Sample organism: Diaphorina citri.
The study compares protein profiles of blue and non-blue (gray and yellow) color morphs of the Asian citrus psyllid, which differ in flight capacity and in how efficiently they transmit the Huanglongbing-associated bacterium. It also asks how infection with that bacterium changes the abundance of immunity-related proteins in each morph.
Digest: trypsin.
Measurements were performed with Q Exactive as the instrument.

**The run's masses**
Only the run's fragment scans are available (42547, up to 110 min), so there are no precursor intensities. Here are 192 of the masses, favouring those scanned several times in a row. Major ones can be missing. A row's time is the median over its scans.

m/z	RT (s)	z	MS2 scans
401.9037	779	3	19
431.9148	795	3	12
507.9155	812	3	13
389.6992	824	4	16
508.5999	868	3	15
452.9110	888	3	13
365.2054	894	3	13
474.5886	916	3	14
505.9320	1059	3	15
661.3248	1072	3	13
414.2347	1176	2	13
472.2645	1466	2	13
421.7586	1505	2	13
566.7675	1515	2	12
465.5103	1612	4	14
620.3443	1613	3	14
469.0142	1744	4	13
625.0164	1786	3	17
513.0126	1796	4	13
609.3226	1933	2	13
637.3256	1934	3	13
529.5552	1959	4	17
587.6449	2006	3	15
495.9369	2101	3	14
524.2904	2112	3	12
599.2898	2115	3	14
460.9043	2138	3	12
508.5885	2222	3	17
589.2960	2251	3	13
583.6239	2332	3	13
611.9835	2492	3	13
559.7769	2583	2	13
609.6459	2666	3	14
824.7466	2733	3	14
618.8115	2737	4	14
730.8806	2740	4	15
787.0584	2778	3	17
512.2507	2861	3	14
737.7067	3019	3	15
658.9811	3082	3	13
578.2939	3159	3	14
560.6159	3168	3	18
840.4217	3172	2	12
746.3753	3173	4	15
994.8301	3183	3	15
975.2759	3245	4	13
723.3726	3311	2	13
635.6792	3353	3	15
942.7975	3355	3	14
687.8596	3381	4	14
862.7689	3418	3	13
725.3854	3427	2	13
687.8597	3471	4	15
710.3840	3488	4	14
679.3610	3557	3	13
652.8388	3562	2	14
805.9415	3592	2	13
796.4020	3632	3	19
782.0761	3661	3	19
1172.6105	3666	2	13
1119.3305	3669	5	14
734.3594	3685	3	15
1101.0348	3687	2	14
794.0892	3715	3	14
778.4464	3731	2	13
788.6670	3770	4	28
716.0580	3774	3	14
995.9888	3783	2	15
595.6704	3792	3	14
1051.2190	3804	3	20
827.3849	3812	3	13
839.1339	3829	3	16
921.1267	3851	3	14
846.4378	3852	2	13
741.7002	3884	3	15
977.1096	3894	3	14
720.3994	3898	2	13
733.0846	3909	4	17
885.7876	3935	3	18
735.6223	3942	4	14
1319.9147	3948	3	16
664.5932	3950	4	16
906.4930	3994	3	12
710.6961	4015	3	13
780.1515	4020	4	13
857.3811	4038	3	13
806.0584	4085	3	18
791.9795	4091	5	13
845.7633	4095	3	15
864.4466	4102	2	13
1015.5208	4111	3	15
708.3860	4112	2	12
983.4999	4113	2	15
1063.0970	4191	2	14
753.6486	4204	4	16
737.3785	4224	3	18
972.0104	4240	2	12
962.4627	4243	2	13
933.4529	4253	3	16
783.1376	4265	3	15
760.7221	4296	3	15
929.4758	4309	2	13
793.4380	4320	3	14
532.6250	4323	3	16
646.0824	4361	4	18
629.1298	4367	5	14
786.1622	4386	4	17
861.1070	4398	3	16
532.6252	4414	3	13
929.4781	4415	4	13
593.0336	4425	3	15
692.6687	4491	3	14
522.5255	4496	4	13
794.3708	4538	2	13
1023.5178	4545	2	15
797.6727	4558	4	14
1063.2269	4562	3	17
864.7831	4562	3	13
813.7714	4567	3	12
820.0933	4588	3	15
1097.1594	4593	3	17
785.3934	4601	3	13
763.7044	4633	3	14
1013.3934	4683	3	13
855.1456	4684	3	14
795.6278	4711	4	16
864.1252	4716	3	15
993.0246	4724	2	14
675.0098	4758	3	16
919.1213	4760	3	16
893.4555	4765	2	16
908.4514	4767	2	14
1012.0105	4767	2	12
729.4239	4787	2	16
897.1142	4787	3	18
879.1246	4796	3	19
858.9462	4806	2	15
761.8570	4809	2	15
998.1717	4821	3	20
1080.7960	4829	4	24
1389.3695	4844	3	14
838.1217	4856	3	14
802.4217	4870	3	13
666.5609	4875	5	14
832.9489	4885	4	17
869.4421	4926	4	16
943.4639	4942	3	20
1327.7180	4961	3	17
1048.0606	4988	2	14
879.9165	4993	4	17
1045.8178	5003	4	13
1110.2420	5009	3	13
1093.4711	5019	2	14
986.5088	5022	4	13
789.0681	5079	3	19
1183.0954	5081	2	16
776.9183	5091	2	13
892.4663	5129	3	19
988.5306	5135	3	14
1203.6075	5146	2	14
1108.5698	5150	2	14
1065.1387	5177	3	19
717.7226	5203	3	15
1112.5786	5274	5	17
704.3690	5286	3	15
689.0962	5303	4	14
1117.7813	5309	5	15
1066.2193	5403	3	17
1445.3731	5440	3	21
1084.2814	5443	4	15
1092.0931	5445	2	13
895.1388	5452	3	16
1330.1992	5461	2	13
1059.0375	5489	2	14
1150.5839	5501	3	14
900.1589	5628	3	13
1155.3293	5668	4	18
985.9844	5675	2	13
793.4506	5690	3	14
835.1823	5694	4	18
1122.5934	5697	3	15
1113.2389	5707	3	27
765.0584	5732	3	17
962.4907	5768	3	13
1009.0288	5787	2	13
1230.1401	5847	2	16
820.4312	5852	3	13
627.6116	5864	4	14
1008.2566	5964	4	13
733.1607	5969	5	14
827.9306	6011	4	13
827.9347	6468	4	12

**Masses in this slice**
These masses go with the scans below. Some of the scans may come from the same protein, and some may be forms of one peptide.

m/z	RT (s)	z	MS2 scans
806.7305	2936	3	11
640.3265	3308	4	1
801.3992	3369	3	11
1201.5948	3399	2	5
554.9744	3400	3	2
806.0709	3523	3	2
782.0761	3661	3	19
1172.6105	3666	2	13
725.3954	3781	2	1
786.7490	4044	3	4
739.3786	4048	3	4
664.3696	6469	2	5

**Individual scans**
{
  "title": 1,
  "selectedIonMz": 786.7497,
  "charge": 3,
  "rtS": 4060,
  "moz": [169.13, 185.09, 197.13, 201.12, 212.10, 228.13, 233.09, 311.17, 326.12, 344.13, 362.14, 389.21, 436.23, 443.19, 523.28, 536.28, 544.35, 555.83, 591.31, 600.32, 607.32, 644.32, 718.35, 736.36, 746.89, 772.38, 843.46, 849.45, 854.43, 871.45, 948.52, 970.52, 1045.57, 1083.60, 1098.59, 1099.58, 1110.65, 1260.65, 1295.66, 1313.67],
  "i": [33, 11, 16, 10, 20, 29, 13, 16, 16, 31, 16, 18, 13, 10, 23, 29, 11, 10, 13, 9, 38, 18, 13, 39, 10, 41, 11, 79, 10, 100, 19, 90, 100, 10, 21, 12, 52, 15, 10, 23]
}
Rank 1: KGSLE(me)DQVVQTNPVLEAFGNAK
Certainty: 60%
Not ruled out: KGSLED(me)QVVQTNPVLEAFGNAK (20%); K(me)GSLEDQVVQTNPVLEAFGNAK (5%)
Protein: Myosin heavy chain, muscle-like isoform X2 (LOC103524328, A0A3Q0JLG5)
Interpreted peaks (top candidate):
m/z 389.21: y4
m/z 536.28: y5 +F
m/z 607.32: y6 +A
m/z 736.36: y7 +E
m/z 849.45: y8 +L
m/z 948.52: y9 +V
m/z 1045.57: y10 +P
m/z 523.28: y10 2+
m/z 1260.65: y12 +TN
m/z 644.32: b6
m/z 772.38: b7 +Q
m/z 871.45: b8 +V
m/z 436.23: b8 2+
m/z 970.52: b9 +V
m/z 1098.59: b10 +Q
m/z 600.32: b11 2+ +T
m/z 1313.67: b12 +N
m/z 201.12: y2-NH3
m/z 718.35: y7-H2O
m/z 854.43: b8-NH3
m/z 591.31: b11-H2O 2+
m/z 1295.66: b12-H2O
m/z 746.89: b14-NH3 2+
m/z 169.13: int PV-CO
m/z 197.13: int PV
m/z 212.10: int NP
m/z 228.13: int QV
m/z 311.17: int NPV

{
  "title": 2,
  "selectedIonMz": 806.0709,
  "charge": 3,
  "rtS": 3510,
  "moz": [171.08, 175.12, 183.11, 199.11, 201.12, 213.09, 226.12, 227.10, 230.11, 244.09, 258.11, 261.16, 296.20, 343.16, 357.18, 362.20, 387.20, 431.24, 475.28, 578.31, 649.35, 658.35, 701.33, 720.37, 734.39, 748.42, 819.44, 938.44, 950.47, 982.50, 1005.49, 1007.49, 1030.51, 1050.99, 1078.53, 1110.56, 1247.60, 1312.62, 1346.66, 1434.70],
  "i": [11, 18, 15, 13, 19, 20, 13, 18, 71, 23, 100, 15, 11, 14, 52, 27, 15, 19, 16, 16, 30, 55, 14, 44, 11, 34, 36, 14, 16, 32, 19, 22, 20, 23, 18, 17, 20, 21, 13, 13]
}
Rank 1: NE(me)VPPHVFAVSDGAYVNMLTNK
Certainty: 40%
Protein: Myosin heavy chain, muscle-like isoform X2 (LOC103524328, A0A3Q0JLG5), if the peptide is right
Interpreted peaks:
m/z 261.16: y2 +NK
m/z 362.20: y3 +T
m/z 475.28: y4 +L
m/z 720.37: y6 +NM
m/z 819.44: y7 +V
m/z 982.50: y8 +Y
m/z 1110.56: y10 +GA
m/z 1312.62: y12 +SD
m/z 1030.51: y19 2+
m/z 258.11: b2 +NE(me)
m/z 357.18: b3 +V
m/z 1434.70: b14
m/z 1078.53: b20 2+
m/z 1346.66: b13-NH3
m/z 230.11: a2
m/z 244.09: int DGA
m/z 431.24: int VPPH
m/z 578.31: int PPHVF
m/z 649.35: int PPHVFA

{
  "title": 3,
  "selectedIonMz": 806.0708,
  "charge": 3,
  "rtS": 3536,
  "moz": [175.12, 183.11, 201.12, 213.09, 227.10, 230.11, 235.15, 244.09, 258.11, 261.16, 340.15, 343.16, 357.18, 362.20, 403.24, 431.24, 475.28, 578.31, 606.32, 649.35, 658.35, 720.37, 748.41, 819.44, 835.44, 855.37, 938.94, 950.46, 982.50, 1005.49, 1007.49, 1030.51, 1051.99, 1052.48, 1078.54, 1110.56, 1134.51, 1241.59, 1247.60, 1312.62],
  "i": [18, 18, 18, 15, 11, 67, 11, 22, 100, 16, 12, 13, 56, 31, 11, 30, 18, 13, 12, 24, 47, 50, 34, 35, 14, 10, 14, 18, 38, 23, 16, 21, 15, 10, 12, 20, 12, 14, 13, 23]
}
Rank 1: NE(me)VPPHVFAVSDGAYVNMLTNK
Certainty: 85%
Protein: Myosin heavy chain, muscle-like isoform X2 (LOC103524328, A0A3Q0JLG5)
Interpreted peaks:
m/z 261.16: y2 +NK
m/z 362.20: y3 +T
m/z 475.28: y4 +L
m/z 606.32: y5 +M
m/z 720.37: y6 +N
m/z 819.44: y7 +V
m/z 982.50: y8 +Y
m/z 1110.56: y10 +GA
m/z 1312.62: y12 +SD
m/z 1030.51: y19 2+
m/z 258.11: b2 +NE(me)
m/z 357.18: b3 +V
m/z 340.15: b3-NH3
m/z 230.11: a2
m/z 244.09: int DGA
m/z 431.24: int VPPH
m/z 578.31: int PPHVF
m/z 649.35: int PPHVFA

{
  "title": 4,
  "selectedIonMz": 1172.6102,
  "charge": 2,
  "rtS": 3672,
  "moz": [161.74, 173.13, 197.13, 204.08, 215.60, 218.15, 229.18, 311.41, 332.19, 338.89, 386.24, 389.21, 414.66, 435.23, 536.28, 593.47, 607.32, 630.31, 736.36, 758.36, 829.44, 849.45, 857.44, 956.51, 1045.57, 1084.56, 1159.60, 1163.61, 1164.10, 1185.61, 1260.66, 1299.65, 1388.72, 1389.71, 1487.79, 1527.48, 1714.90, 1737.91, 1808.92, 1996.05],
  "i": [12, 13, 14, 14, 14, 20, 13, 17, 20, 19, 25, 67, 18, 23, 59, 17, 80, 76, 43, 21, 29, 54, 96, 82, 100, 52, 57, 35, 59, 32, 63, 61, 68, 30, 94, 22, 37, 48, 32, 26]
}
Rank 1: KGSLEDQVVQTNPVLEAFGNAK
Certainty: 99%
Protein: Myosin heavy chain, muscle-like isoform X2 (LOC103524328, A0A3Q0JLG5)
Interpreted peaks:
m/z 218.15: y2 +AK
m/z 332.19: y3 +N
m/z 389.21: y4 +G
m/z 536.28: y5 +F
m/z 607.32: y6 +A
m/z 736.36: y7 +E
m/z 849.45: y8 +L
m/z 1045.57: y10 +PV
m/z 1159.60: y11 +N
m/z 1260.66: y12 +T
m/z 1388.72: y13 +Q
m/z 1487.79: y14 +V
m/z 1714.90: y16 +QV
m/z 386.24: b4
m/z 630.31: b6 +ED
m/z 758.36: b7 +Q
m/z 857.44: b8 +V
m/z 956.51: b9 +V
m/z 1084.56: b10 +Q
m/z 1185.61: b11 +T
m/z 1299.65: b12 +N
m/z 1737.91: b16
m/z 1808.92: b17 +A
m/z 829.44: a8
m/z 1163.61: precursor-H2O 2+
m/z 1164.10: precursor-NH3 2+
m/z 197.13: int PV

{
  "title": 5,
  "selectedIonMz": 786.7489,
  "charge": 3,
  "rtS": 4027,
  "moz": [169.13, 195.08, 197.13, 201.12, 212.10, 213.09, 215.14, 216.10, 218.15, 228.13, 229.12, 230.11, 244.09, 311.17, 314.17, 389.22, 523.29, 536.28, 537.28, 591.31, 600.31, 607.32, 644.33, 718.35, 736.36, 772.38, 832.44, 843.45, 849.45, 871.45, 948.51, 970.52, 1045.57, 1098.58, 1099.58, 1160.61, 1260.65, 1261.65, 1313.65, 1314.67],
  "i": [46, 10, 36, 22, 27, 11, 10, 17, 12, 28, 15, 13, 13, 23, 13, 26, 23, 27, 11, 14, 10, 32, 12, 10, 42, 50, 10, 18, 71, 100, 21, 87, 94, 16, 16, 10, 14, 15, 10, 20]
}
Relative to scan 4, this peptide measures about 14.02 Da heavier. Shared peaks include that scan's y2, y4, y5, y6, y7, y8, y10 and y12. Moved by the same mass: that scan's b6 to 644.33, b7 to 772.38, b8 to 871.45, b9 to 970.52, b10 to 1098.58.
Rank 1: KGSLE(me)DQVVQTNPVLEAFGNAK
Certainty: 60%
Not ruled out: KGSLED(me)QVVQTNPVLEAFGNAK (20%); K(me)GSLEDQVVQTNPVLEAFGNAK (5%)
Protein: Myosin heavy chain, muscle-like isoform X2 (LOC103524328, A0A3Q0JLG5)
Interpreted peaks (top candidate):
m/z 218.15: y2 +AK
m/z 389.22: y4 +GN
m/z 536.28: y5 +F
m/z 607.32: y6 +A
m/z 736.36: y7 +E
m/z 849.45: y8 +L
m/z 948.51: y9 +V
m/z 1045.57: y10 +P
m/z 523.29: y10 2+
m/z 1260.65: y12 +TN
m/z 644.33: b6
m/z 772.38: b7 +Q
m/z 871.45: b8 +V
m/z 970.52: b9 +V
m/z 1098.58: b10 +Q
m/z 600.31: b11 2+ +T
m/z 1313.65: b12 +N
m/z 201.12: y2-NH3
m/z 718.35: y7-H2O
m/z 591.31: b11-H2O 2+
m/z 169.13: int PV-CO
m/z 197.13: int PV
m/z 212.10: int NP
m/z 216.10: int TN
m/z 228.13: int QV
m/z 230.11: int QT
m/z 244.09: int DQ
m/z 311.17: int NPV
m/z 314.17: int LEA
m/z 1099.58: b10 isotope
m/z 1261.65: y12 isotope

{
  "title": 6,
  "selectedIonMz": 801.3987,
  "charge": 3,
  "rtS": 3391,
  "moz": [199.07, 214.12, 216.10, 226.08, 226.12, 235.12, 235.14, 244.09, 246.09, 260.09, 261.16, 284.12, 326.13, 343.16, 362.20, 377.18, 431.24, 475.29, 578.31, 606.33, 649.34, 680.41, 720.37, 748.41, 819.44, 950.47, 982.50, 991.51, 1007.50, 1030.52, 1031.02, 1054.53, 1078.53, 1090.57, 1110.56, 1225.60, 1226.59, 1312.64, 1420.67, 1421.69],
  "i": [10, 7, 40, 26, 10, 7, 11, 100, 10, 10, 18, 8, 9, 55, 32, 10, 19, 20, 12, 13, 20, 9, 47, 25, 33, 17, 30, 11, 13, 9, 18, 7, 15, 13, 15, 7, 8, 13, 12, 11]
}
Relative to scan 3, the neutral mass is about 14.02 Da lighter. Shared peaks include that scan's y4, y5, y6, y7, y8, y10, y12 and y19 2+. Shifted by that mass: that scan's b2 to 244.09, b3 to 343.16.
Rank 1: NEVPPHVFAVSDGAYVNMLTNK
Certainty: 99%
Protein: Myosin heavy chain, muscle-like isoform X2 (LOC103524328, A0A3Q0JLG5)
Interpreted peaks:
m/z 261.16: y2 +NK
m/z 362.20: y3 +T
m/z 475.29: y4 +L
m/z 606.33: y5 +M
m/z 720.37: y6 +N
m/z 819.44: y7 +V
m/z 982.50: y8 +Y
m/z 1110.56: y10 +GA
m/z 1225.60: y11 +D
m/z 1312.64: y12 +S
m/z 1030.52: y19 2+
m/z 244.09: b2 +NE
m/z 343.16: b3 +V
m/z 991.51: b9
m/z 1090.57: b10 +V
m/z 1420.67: b14
m/z 226.08: b2-H2O
m/z 326.13: b3-NH3
m/z 216.10: a2
m/z 214.12: int VN
m/z 235.12: int PH
m/z 246.09: int NM
m/z 260.09: int SDG
m/z 377.18: int YVN
m/z 431.24: int VPPH
m/z 578.31: int PPHVF
m/z 649.34: int PPHVFA
m/z 1031.02: y19 2+ isotope

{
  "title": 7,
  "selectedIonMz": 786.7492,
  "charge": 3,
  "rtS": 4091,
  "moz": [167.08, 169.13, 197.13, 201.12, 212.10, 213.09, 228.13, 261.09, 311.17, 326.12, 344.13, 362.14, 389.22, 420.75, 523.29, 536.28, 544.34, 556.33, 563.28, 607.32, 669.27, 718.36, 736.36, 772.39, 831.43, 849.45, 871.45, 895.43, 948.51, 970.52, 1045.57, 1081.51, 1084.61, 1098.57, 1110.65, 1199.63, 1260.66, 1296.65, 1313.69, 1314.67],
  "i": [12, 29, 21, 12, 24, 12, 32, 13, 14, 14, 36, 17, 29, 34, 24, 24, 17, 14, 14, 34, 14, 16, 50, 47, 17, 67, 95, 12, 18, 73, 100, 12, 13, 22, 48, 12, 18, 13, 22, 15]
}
Relative to scan 4, this peptide measures about 14.02 Da heavier. The peaks in common include that scan's y4, y5, y6, y7, y8, y10 and y12. Moved by the same mass: scan 4's b7 to 772.39, b8 to 871.45, b9 to 970.52, b10 to 1098.57, b11 to 1199.63.
Rank 1: KGSLE(me)DQVVQTNPVLEAFGNAK
Certainty: 60%
Not ruled out: KGSLED(me)QVVQTNPVLEAFGNAK (25%); K(me)GSLEDQVVQTNPVLEAFGNAK (5%)
Protein: Myosin heavy chain, muscle-like isoform X2 (LOC103524328, A0A3Q0JLG5)
Interpreted peaks (top candidate):
m/z 389.22: y4
m/z 536.28: y5 +F
m/z 607.32: y6 +A
m/z 736.36: y7 +E
m/z 849.45: y8 +L
m/z 948.51: y9 +V
m/z 1045.57: y10 +P
m/z 523.29: y10 2+
m/z 1260.66: y12 +TN
m/z 772.39: b7
m/z 871.45: b8 +V
m/z 970.52: b9 +V
m/z 1098.57: b10 +Q
m/z 1199.63: b11 +T
m/z 201.12: y2-NH3
m/z 718.36: y7-H2O
m/z 831.43: y8-H2O
m/z 1296.65: b12-NH3
m/z 169.13: int PV-CO
m/z 197.13: int PV
m/z 212.10: int NP
m/z 228.13: int QV
m/z 311.17: int NPV

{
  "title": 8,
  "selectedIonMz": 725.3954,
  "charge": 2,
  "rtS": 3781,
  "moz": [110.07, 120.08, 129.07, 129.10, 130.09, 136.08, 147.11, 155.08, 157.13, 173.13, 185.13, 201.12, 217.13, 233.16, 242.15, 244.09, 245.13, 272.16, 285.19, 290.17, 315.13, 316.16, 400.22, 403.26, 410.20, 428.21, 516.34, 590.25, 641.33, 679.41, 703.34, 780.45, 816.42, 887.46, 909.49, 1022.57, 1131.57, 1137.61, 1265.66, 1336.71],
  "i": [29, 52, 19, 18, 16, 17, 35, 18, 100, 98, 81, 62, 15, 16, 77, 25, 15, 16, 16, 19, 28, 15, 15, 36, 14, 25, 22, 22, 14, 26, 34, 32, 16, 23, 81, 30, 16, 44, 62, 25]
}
Rank 1: LAGADIETYLLE(me)K
Certainty: 90%
Protein: Myosin heavy chain, muscle-like isoform X2 (LOC103524328, A0A3Q0JLG5)
Interpreted peaks:
m/z 147.11: y1 +K
m/z 290.17: y2 +E(me)
m/z 403.26: y3 +L
m/z 516.34: y4 +L
m/z 679.41: y5 +Y
m/z 780.45: y6 +T
m/z 909.49: y7 +E
m/z 1022.57: y8 +I
m/z 1137.61: y9 +D
m/z 1265.66: y11 +GA
m/z 1336.71: y12 +A
m/z 185.13: b2 +LA
m/z 242.15: b3 +G
m/z 428.21: b5 +AD
m/z 129.10: y1-H2O
m/z 130.09: y1-NH3
m/z 272.16: y2-H2O
m/z 410.20: b5-H2O
m/z 157.13: a2
m/z 400.22: a5
m/z 129.07: int AG
m/z 244.09: int GAD
m/z 315.13: int AGAD
m/z 136.08: imm. Y

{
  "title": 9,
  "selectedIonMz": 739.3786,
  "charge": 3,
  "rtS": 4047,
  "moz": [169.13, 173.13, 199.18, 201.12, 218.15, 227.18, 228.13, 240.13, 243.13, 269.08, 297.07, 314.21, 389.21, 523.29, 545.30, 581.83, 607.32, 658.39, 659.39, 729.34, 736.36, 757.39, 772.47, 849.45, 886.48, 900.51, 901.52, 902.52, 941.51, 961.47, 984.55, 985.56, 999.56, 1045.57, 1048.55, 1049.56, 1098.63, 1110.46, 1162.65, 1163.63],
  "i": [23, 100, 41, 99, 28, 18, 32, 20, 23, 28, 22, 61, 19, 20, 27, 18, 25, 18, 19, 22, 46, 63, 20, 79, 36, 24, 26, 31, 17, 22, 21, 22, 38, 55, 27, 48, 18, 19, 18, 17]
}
Against scan 4, the neutral mass is about 128.09 Da lighter. Shared peaks include scan 4's y2, y4, y6, y7, y8 and y10. Moved by the same mass: that scan's b8 to 729.34 (b7 here).
Rank 1: GSLEDQVVQTNPVLEAFGNAK
Certainty: 90%
Protein: Myosin heavy chain, muscle-like isoform X2 (LOC103524328, A0A3Q0JLG5)
Interpreted peaks:
m/z 218.15: y2 +AK
m/z 389.21: y4 +GN
m/z 607.32: y6 +AF
m/z 736.36: y7 +E
m/z 849.45: y8 +L
m/z 1045.57: y10 +PV
m/z 523.29: y10 2+
m/z 729.34: b7
m/z 201.12: y2-NH3
m/z 240.13: b3-H2O

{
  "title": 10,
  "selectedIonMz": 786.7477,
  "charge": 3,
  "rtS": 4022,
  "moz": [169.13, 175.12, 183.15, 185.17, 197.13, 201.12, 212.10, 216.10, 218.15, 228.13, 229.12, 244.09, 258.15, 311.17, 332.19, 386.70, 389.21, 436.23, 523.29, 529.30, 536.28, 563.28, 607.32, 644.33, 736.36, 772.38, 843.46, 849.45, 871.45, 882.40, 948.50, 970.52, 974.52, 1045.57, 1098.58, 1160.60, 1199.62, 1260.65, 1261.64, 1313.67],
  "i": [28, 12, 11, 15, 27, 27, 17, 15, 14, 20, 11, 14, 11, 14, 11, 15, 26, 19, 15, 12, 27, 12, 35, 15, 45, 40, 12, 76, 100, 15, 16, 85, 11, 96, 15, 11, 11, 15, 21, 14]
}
Compared with scan 4, the neutral mass is about 14.02 Da heavier. Recurring here: that scan's y3, y4, y5, y6, y7, y8, y10 and y12. Shifted by that mass: scan 4's b6 to 644.33, b7 to 772.38, b8 to 871.45, b9 to 970.52, b10 to 1098.58.
Rank 1: KGSLE(me)DQVVQTNPVLEAFGNAK
Certainty: 80%
Not ruled out: K(me)GSLEDQVVQTNPVLEAFGNAK (10%)
Protein: Myosin heavy chain, muscle-like isoform X2 (LOC103524328, A0A3Q0JLG5)
Interpreted peaks (top candidate):
m/z 218.15: y2 +AK
m/z 332.19: y3 +N
m/z 389.21: y4 +G
m/z 536.28: y5 +F
m/z 607.32: y6 +A
m/z 736.36: y7 +E
m/z 849.45: y8 +L
m/z 948.50: y9 +V
m/z 1045.57: y10 +P
m/z 523.29: y10 2+
m/z 1260.65: y12 +TN
m/z 529.30: b5
m/z 644.33: b6 +D
m/z 772.38: b7 +Q
m/z 386.70: b7 2+
m/z 871.45: b8 +V
m/z 436.23: b8 2+
m/z 970.52: b9 +V
m/z 1098.58: b10 +Q
m/z 1199.62: b11 +T
m/z 1313.67: b12 +N
m/z 201.12: y2-NH3
m/z 843.46: a8
m/z 169.13: int PV-CO
m/z 197.13: int PV
m/z 212.10: int NP
m/z 216.10: int TN
m/z 228.13: int QV
m/z 244.09: int DQ
m/z 258.15: int GSL
m/z 311.17: int NPV

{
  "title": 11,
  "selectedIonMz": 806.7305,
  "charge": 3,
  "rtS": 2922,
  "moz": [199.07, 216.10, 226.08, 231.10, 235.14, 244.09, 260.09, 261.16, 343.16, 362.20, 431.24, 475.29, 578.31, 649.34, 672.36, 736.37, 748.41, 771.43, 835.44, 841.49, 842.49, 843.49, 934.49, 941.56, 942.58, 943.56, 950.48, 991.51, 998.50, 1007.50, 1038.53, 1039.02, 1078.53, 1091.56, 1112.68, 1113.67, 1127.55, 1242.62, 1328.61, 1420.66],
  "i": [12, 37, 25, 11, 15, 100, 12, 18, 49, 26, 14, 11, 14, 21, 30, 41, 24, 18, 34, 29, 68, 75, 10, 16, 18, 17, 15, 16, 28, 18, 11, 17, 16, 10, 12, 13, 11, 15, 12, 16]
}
Compared with scan 6, the neutral mass is about 16.00 Da heavier. Recurring here: scan 6's b2, b3, b9, b14, y2, y3 and y4. Moved by the same mass, divided by the ion's charge: scan 6's y6 to 736.37, y7 to 835.44, y8 to 998.50, y12 to 1328.61, y19 2+ to 1038.53.
Rank 1: NEVPPHVFAVSDGAYVNM(ox)LTNK
Certainty: 90%
Protein: Myosin heavy chain, muscle-like isoform X2 (LOC103524328, A0A3Q0JLG5)
Interpreted peaks:
m/z 261.16: y2 +NK
m/z 362.20: y3 +T
m/z 475.29: y4 +L
m/z 736.37: y6 +NM(ox)
m/z 835.44: y7 +V
m/z 998.50: y8 +Y
m/z 1328.61: y12
m/z 1038.53: y19 2+
m/z 244.09: b2 +NE
m/z 343.16: b3 +V
m/z 991.51: b9
m/z 1420.66: b14
m/z 226.08: b2-H2O
m/z 1127.55: b21-H2O 2+
m/z 216.10: a2
m/z 260.09: int SDG
m/z 431.24: int VPPH
m/z 578.31: int PPHVF
m/z 649.34: int PPHVFA

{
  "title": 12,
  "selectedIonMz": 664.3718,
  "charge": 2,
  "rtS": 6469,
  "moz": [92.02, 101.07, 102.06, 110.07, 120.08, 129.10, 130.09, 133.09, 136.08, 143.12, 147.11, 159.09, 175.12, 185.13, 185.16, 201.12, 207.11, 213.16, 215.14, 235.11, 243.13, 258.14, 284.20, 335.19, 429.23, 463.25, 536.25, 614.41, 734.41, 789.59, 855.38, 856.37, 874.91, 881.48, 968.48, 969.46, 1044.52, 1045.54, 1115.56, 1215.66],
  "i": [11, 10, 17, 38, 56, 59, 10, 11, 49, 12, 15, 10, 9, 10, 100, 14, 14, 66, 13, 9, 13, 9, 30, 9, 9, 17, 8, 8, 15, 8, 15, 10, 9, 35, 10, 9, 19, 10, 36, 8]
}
Rank 1: VIAYFATVGASTK
Certainty: 90%
Protein: Myosin heavy chain, muscle-like isoform X2 (LOC103524328, A0A3Q0JLG5)
Interpreted peaks:
m/z 147.11: y1 +K
m/z 335.19: y3 +ST
m/z 463.25: y5 +GA
m/z 734.41: y8 +ATV
m/z 881.48: y9 +F
m/z 1044.52: y10 +Y
m/z 1115.56: y11 +A
m/z 213.16: b2 +VI
m/z 284.20: b3 +A
m/z 129.10: y1-H2O
m/z 130.09: y1-NH3
m/z 185.16: a2
m/z 185.13: int IA
m/z 201.12: int TV
m/z 207.11: int AY-CO
m/z 235.11: int AY
m/z 258.14: int TVG
m/z 120.08: imm. F
m/z 136.08: imm. Y

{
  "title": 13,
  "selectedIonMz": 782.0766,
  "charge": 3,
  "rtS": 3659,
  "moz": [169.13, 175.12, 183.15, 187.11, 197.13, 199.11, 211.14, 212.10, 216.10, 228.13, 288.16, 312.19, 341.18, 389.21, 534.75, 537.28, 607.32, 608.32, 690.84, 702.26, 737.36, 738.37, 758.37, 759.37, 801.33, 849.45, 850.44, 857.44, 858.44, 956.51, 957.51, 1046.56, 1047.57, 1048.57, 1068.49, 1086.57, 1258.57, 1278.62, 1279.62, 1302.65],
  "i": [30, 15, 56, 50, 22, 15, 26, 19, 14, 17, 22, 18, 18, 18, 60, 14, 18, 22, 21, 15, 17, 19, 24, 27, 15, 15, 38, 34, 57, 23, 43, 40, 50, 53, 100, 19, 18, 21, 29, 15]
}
Same neutral mass as scan 4, in a different charge state and at about the same time. Shared peaks include scan 4's b7, b8, b9, y4, y6 and y8.
Rank 1: KGSLEDQVVQTNPVLEAFGNAK
Certainty: 90%
Protein: Myosin heavy chain, muscle-like isoform X2 (LOC103524328, A0A3Q0JLG5)
Interpreted peaks:
m/z 389.21: y4
m/z 607.32: y6 +AF
m/z 849.45: y8 +LE
m/z 758.37: b7
m/z 857.44: b8 +V
m/z 956.51: b9 +V

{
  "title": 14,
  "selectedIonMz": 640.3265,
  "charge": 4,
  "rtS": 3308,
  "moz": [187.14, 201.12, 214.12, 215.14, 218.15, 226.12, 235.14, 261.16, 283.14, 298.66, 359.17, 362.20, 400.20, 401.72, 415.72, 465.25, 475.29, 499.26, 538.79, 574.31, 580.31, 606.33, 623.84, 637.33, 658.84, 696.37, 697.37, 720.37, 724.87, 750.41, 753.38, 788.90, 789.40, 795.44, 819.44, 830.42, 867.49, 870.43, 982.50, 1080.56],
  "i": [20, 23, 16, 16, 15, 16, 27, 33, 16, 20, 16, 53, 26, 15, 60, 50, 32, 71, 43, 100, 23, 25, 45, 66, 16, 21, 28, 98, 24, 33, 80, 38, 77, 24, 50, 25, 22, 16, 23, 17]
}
Compared with scan 6, this peptide measures about 156.10 Da heavier. Shared peaks include that scan's y2, y3, y4, y5, y6, y7 and y8. Moved by the same mass: scan 6's b2 to 400.20 (b3 here), b3 to 499.26 (b4 here).
Rank 1: RNEVPPHVFAVSDGAYVNMLTNK
Certainty: 99%
Protein: Myosin heavy chain, muscle-like isoform X2 (LOC103524328, A0A3Q0JLG5)
Interpreted peaks:
m/z 261.16: y2 +NK
m/z 362.20: y3 +T
m/z 475.29: y4 +L
m/z 606.33: y5 +M
m/z 720.37: y6 +N
m/z 819.44: y7 +V
m/z 982.50: y8 +Y
m/z 400.20: b3 +RNE
m/z 499.26: b4 +V
m/z 298.66: b5 2+ +P
m/z 830.42: b7 +PH
m/z 415.72: b7 2+
m/z 465.25: b8 2+ +V
m/z 538.79: b9 2+ +F
m/z 574.31: b10 2+ +A
m/z 623.84: b11 2+ +V
m/z 724.87: b13 2+ +SD
m/z 753.38: b14 2+ +G
m/z 788.90: b15 2+ +A
m/z 870.43: b16 2+ +Y
m/z 658.84: b12-NH3 2+
m/z 187.14: int LT-CO
m/z 214.12: int VN
m/z 215.14: int LT
m/z 359.17: int NML

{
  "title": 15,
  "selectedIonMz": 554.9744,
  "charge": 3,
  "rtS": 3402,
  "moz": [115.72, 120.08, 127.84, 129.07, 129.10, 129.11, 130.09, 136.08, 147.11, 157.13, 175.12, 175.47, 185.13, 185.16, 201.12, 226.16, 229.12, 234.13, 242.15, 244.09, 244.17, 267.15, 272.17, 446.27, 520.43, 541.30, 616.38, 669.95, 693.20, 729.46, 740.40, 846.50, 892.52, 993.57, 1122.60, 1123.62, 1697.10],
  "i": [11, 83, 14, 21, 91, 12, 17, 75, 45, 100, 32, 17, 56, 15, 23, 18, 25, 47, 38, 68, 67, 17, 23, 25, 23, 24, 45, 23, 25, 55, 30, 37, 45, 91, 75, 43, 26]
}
Against scan 8, this peptide measures about 213.13 Da heavier. The peaks in common include scan 8's b2 and b3. Shifted by that mass: scan 8's y3 to 616.38 (y5 here), y4 to 729.46 (y6 here), y5 to 892.52 (y7 here), y6 to 993.57 (y8 here), y7 to 1122.60 (y9 here).
Rank 1: LAGADIETYLLEKAR
Certainty: 99%
Protein: Myosin heavy chain, muscle-like isoform X2 (LOC103524328, A0A3Q0JLG5)
Interpreted peaks:
m/z 175.12: y1 +R
m/z 616.38: y5
m/z 729.46: y6 +L
m/z 892.52: y7 +Y
m/z 993.57: y8 +T
m/z 1122.60: y9 +E
m/z 185.13: b2 +LA
m/z 242.15: b3 +G
m/z 541.30: b6 +ADI
m/z 157.13: a2
m/z 129.07: int AG
m/z 201.12: int DI-CO
m/z 229.12: int DI
m/z 244.09: int GAD
m/z 136.08: imm. Y

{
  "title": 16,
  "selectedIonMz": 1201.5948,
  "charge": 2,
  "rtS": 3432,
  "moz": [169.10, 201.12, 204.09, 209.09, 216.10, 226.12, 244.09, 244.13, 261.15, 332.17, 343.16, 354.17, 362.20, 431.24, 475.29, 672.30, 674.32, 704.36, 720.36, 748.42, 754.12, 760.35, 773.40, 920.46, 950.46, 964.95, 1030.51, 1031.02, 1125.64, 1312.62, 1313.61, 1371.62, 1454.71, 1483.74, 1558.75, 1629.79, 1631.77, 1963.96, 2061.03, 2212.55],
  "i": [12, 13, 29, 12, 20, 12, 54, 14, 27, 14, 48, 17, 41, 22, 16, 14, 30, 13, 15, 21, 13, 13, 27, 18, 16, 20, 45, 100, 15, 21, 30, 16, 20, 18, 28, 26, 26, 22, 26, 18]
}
Same neutral mass as scan 6, at another charge. Shared peaks include that scan's b2, b3, y2, y3, y4, y12 and y19 2+.
Rank 1: NEVPPHVFAVSDGAYVNMLTNK
Certainty: 90%
Protein: Myosin heavy chain, muscle-like isoform X2 (LOC103524328, A0A3Q0JLG5)
Interpreted peaks:
m/z 261.15: y2 +NK
m/z 362.20: y3 +T
m/z 475.29: y4 +L
m/z 1312.62: y12
m/z 1629.79: y15 +FAV
m/z 1030.51: y19 2+
m/z 244.09: b2 +NE
m/z 343.16: b3 +V
m/z 674.32: b6 +PPH
m/z 773.40: b7 +V
m/z 920.46: b8 +F
m/z 244.13: y2-NH3
m/z 216.10: a2
m/z 332.17: int PPH
m/z 431.24: int VPPH
m/z 1031.02: y19 2+ isotope

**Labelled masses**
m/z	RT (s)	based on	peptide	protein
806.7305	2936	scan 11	NEVPPHVFAVSDGAYVNM(ox)LTNK	Myosin heavy chain, muscle-like isoform X2 (A0A3Q0JLG5)
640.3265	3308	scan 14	RNEVPPHVFAVSDGAYVNMLTNK	Myosin heavy chain, muscle-like isoform X2 (A0A3Q0JLG5)
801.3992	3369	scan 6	NEVPPHVFAVSDGAYVNMLTNK	Myosin heavy chain, muscle-like isoform X2 (A0A3Q0JLG5)
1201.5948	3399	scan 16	NEVPPHVFAVSDGAYVNMLTNK	Myosin heavy chain, muscle-like isoform X2 (A0A3Q0JLG5)
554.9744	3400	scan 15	LAGADIETYLLEKAR	Myosin heavy chain, muscle-like isoform X2 (A0A3Q0JLG5)
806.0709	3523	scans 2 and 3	NE(me)VPPHVFAVSDGAYVNMLTNK	Myosin heavy chain, muscle-like isoform X2 (A0A3Q0JLG5)
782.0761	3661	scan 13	KGSLEDQVVQTNPVLEAFGNAK	Myosin heavy chain, muscle-like isoform X2 (A0A3Q0JLG5)
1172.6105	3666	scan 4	KGSLEDQVVQTNPVLEAFGNAK	Myosin heavy chain, muscle-like isoform X2 (A0A3Q0JLG5)
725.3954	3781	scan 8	LAGADIETYLLE(me)K	Myosin heavy chain, muscle-like isoform X2 (A0A3Q0JLG5)
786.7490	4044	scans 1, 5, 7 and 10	KGSLE(me)DQVVQTNPVLEAFGNAK (site uncertain)	Myosin heavy chain, muscle-like isoform X2 (A0A3Q0JLG5)
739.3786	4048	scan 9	GSLEDQVVQTNPVLEAFGNAK	Myosin heavy chain, muscle-like isoform X2 (A0A3Q0JLG5)
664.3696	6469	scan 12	VIAYFATVGASTK	Myosin heavy chain, muscle-like isoform X2 (A0A3Q0JLG5)

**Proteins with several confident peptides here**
- Scans 1, 3, 4, 5, 6, 7, 8, 9, 10, 11, 12, 13, 14, 15 and 16: 7 peptides of Myosin heavy chain, muscle-like isoform X2 (LOC103524328, A0A3Q0JLG5). These scans cover residues 149-171, 193-205, 213-234 and 258-272 of its 642 residues. Scan 2 may belong here too.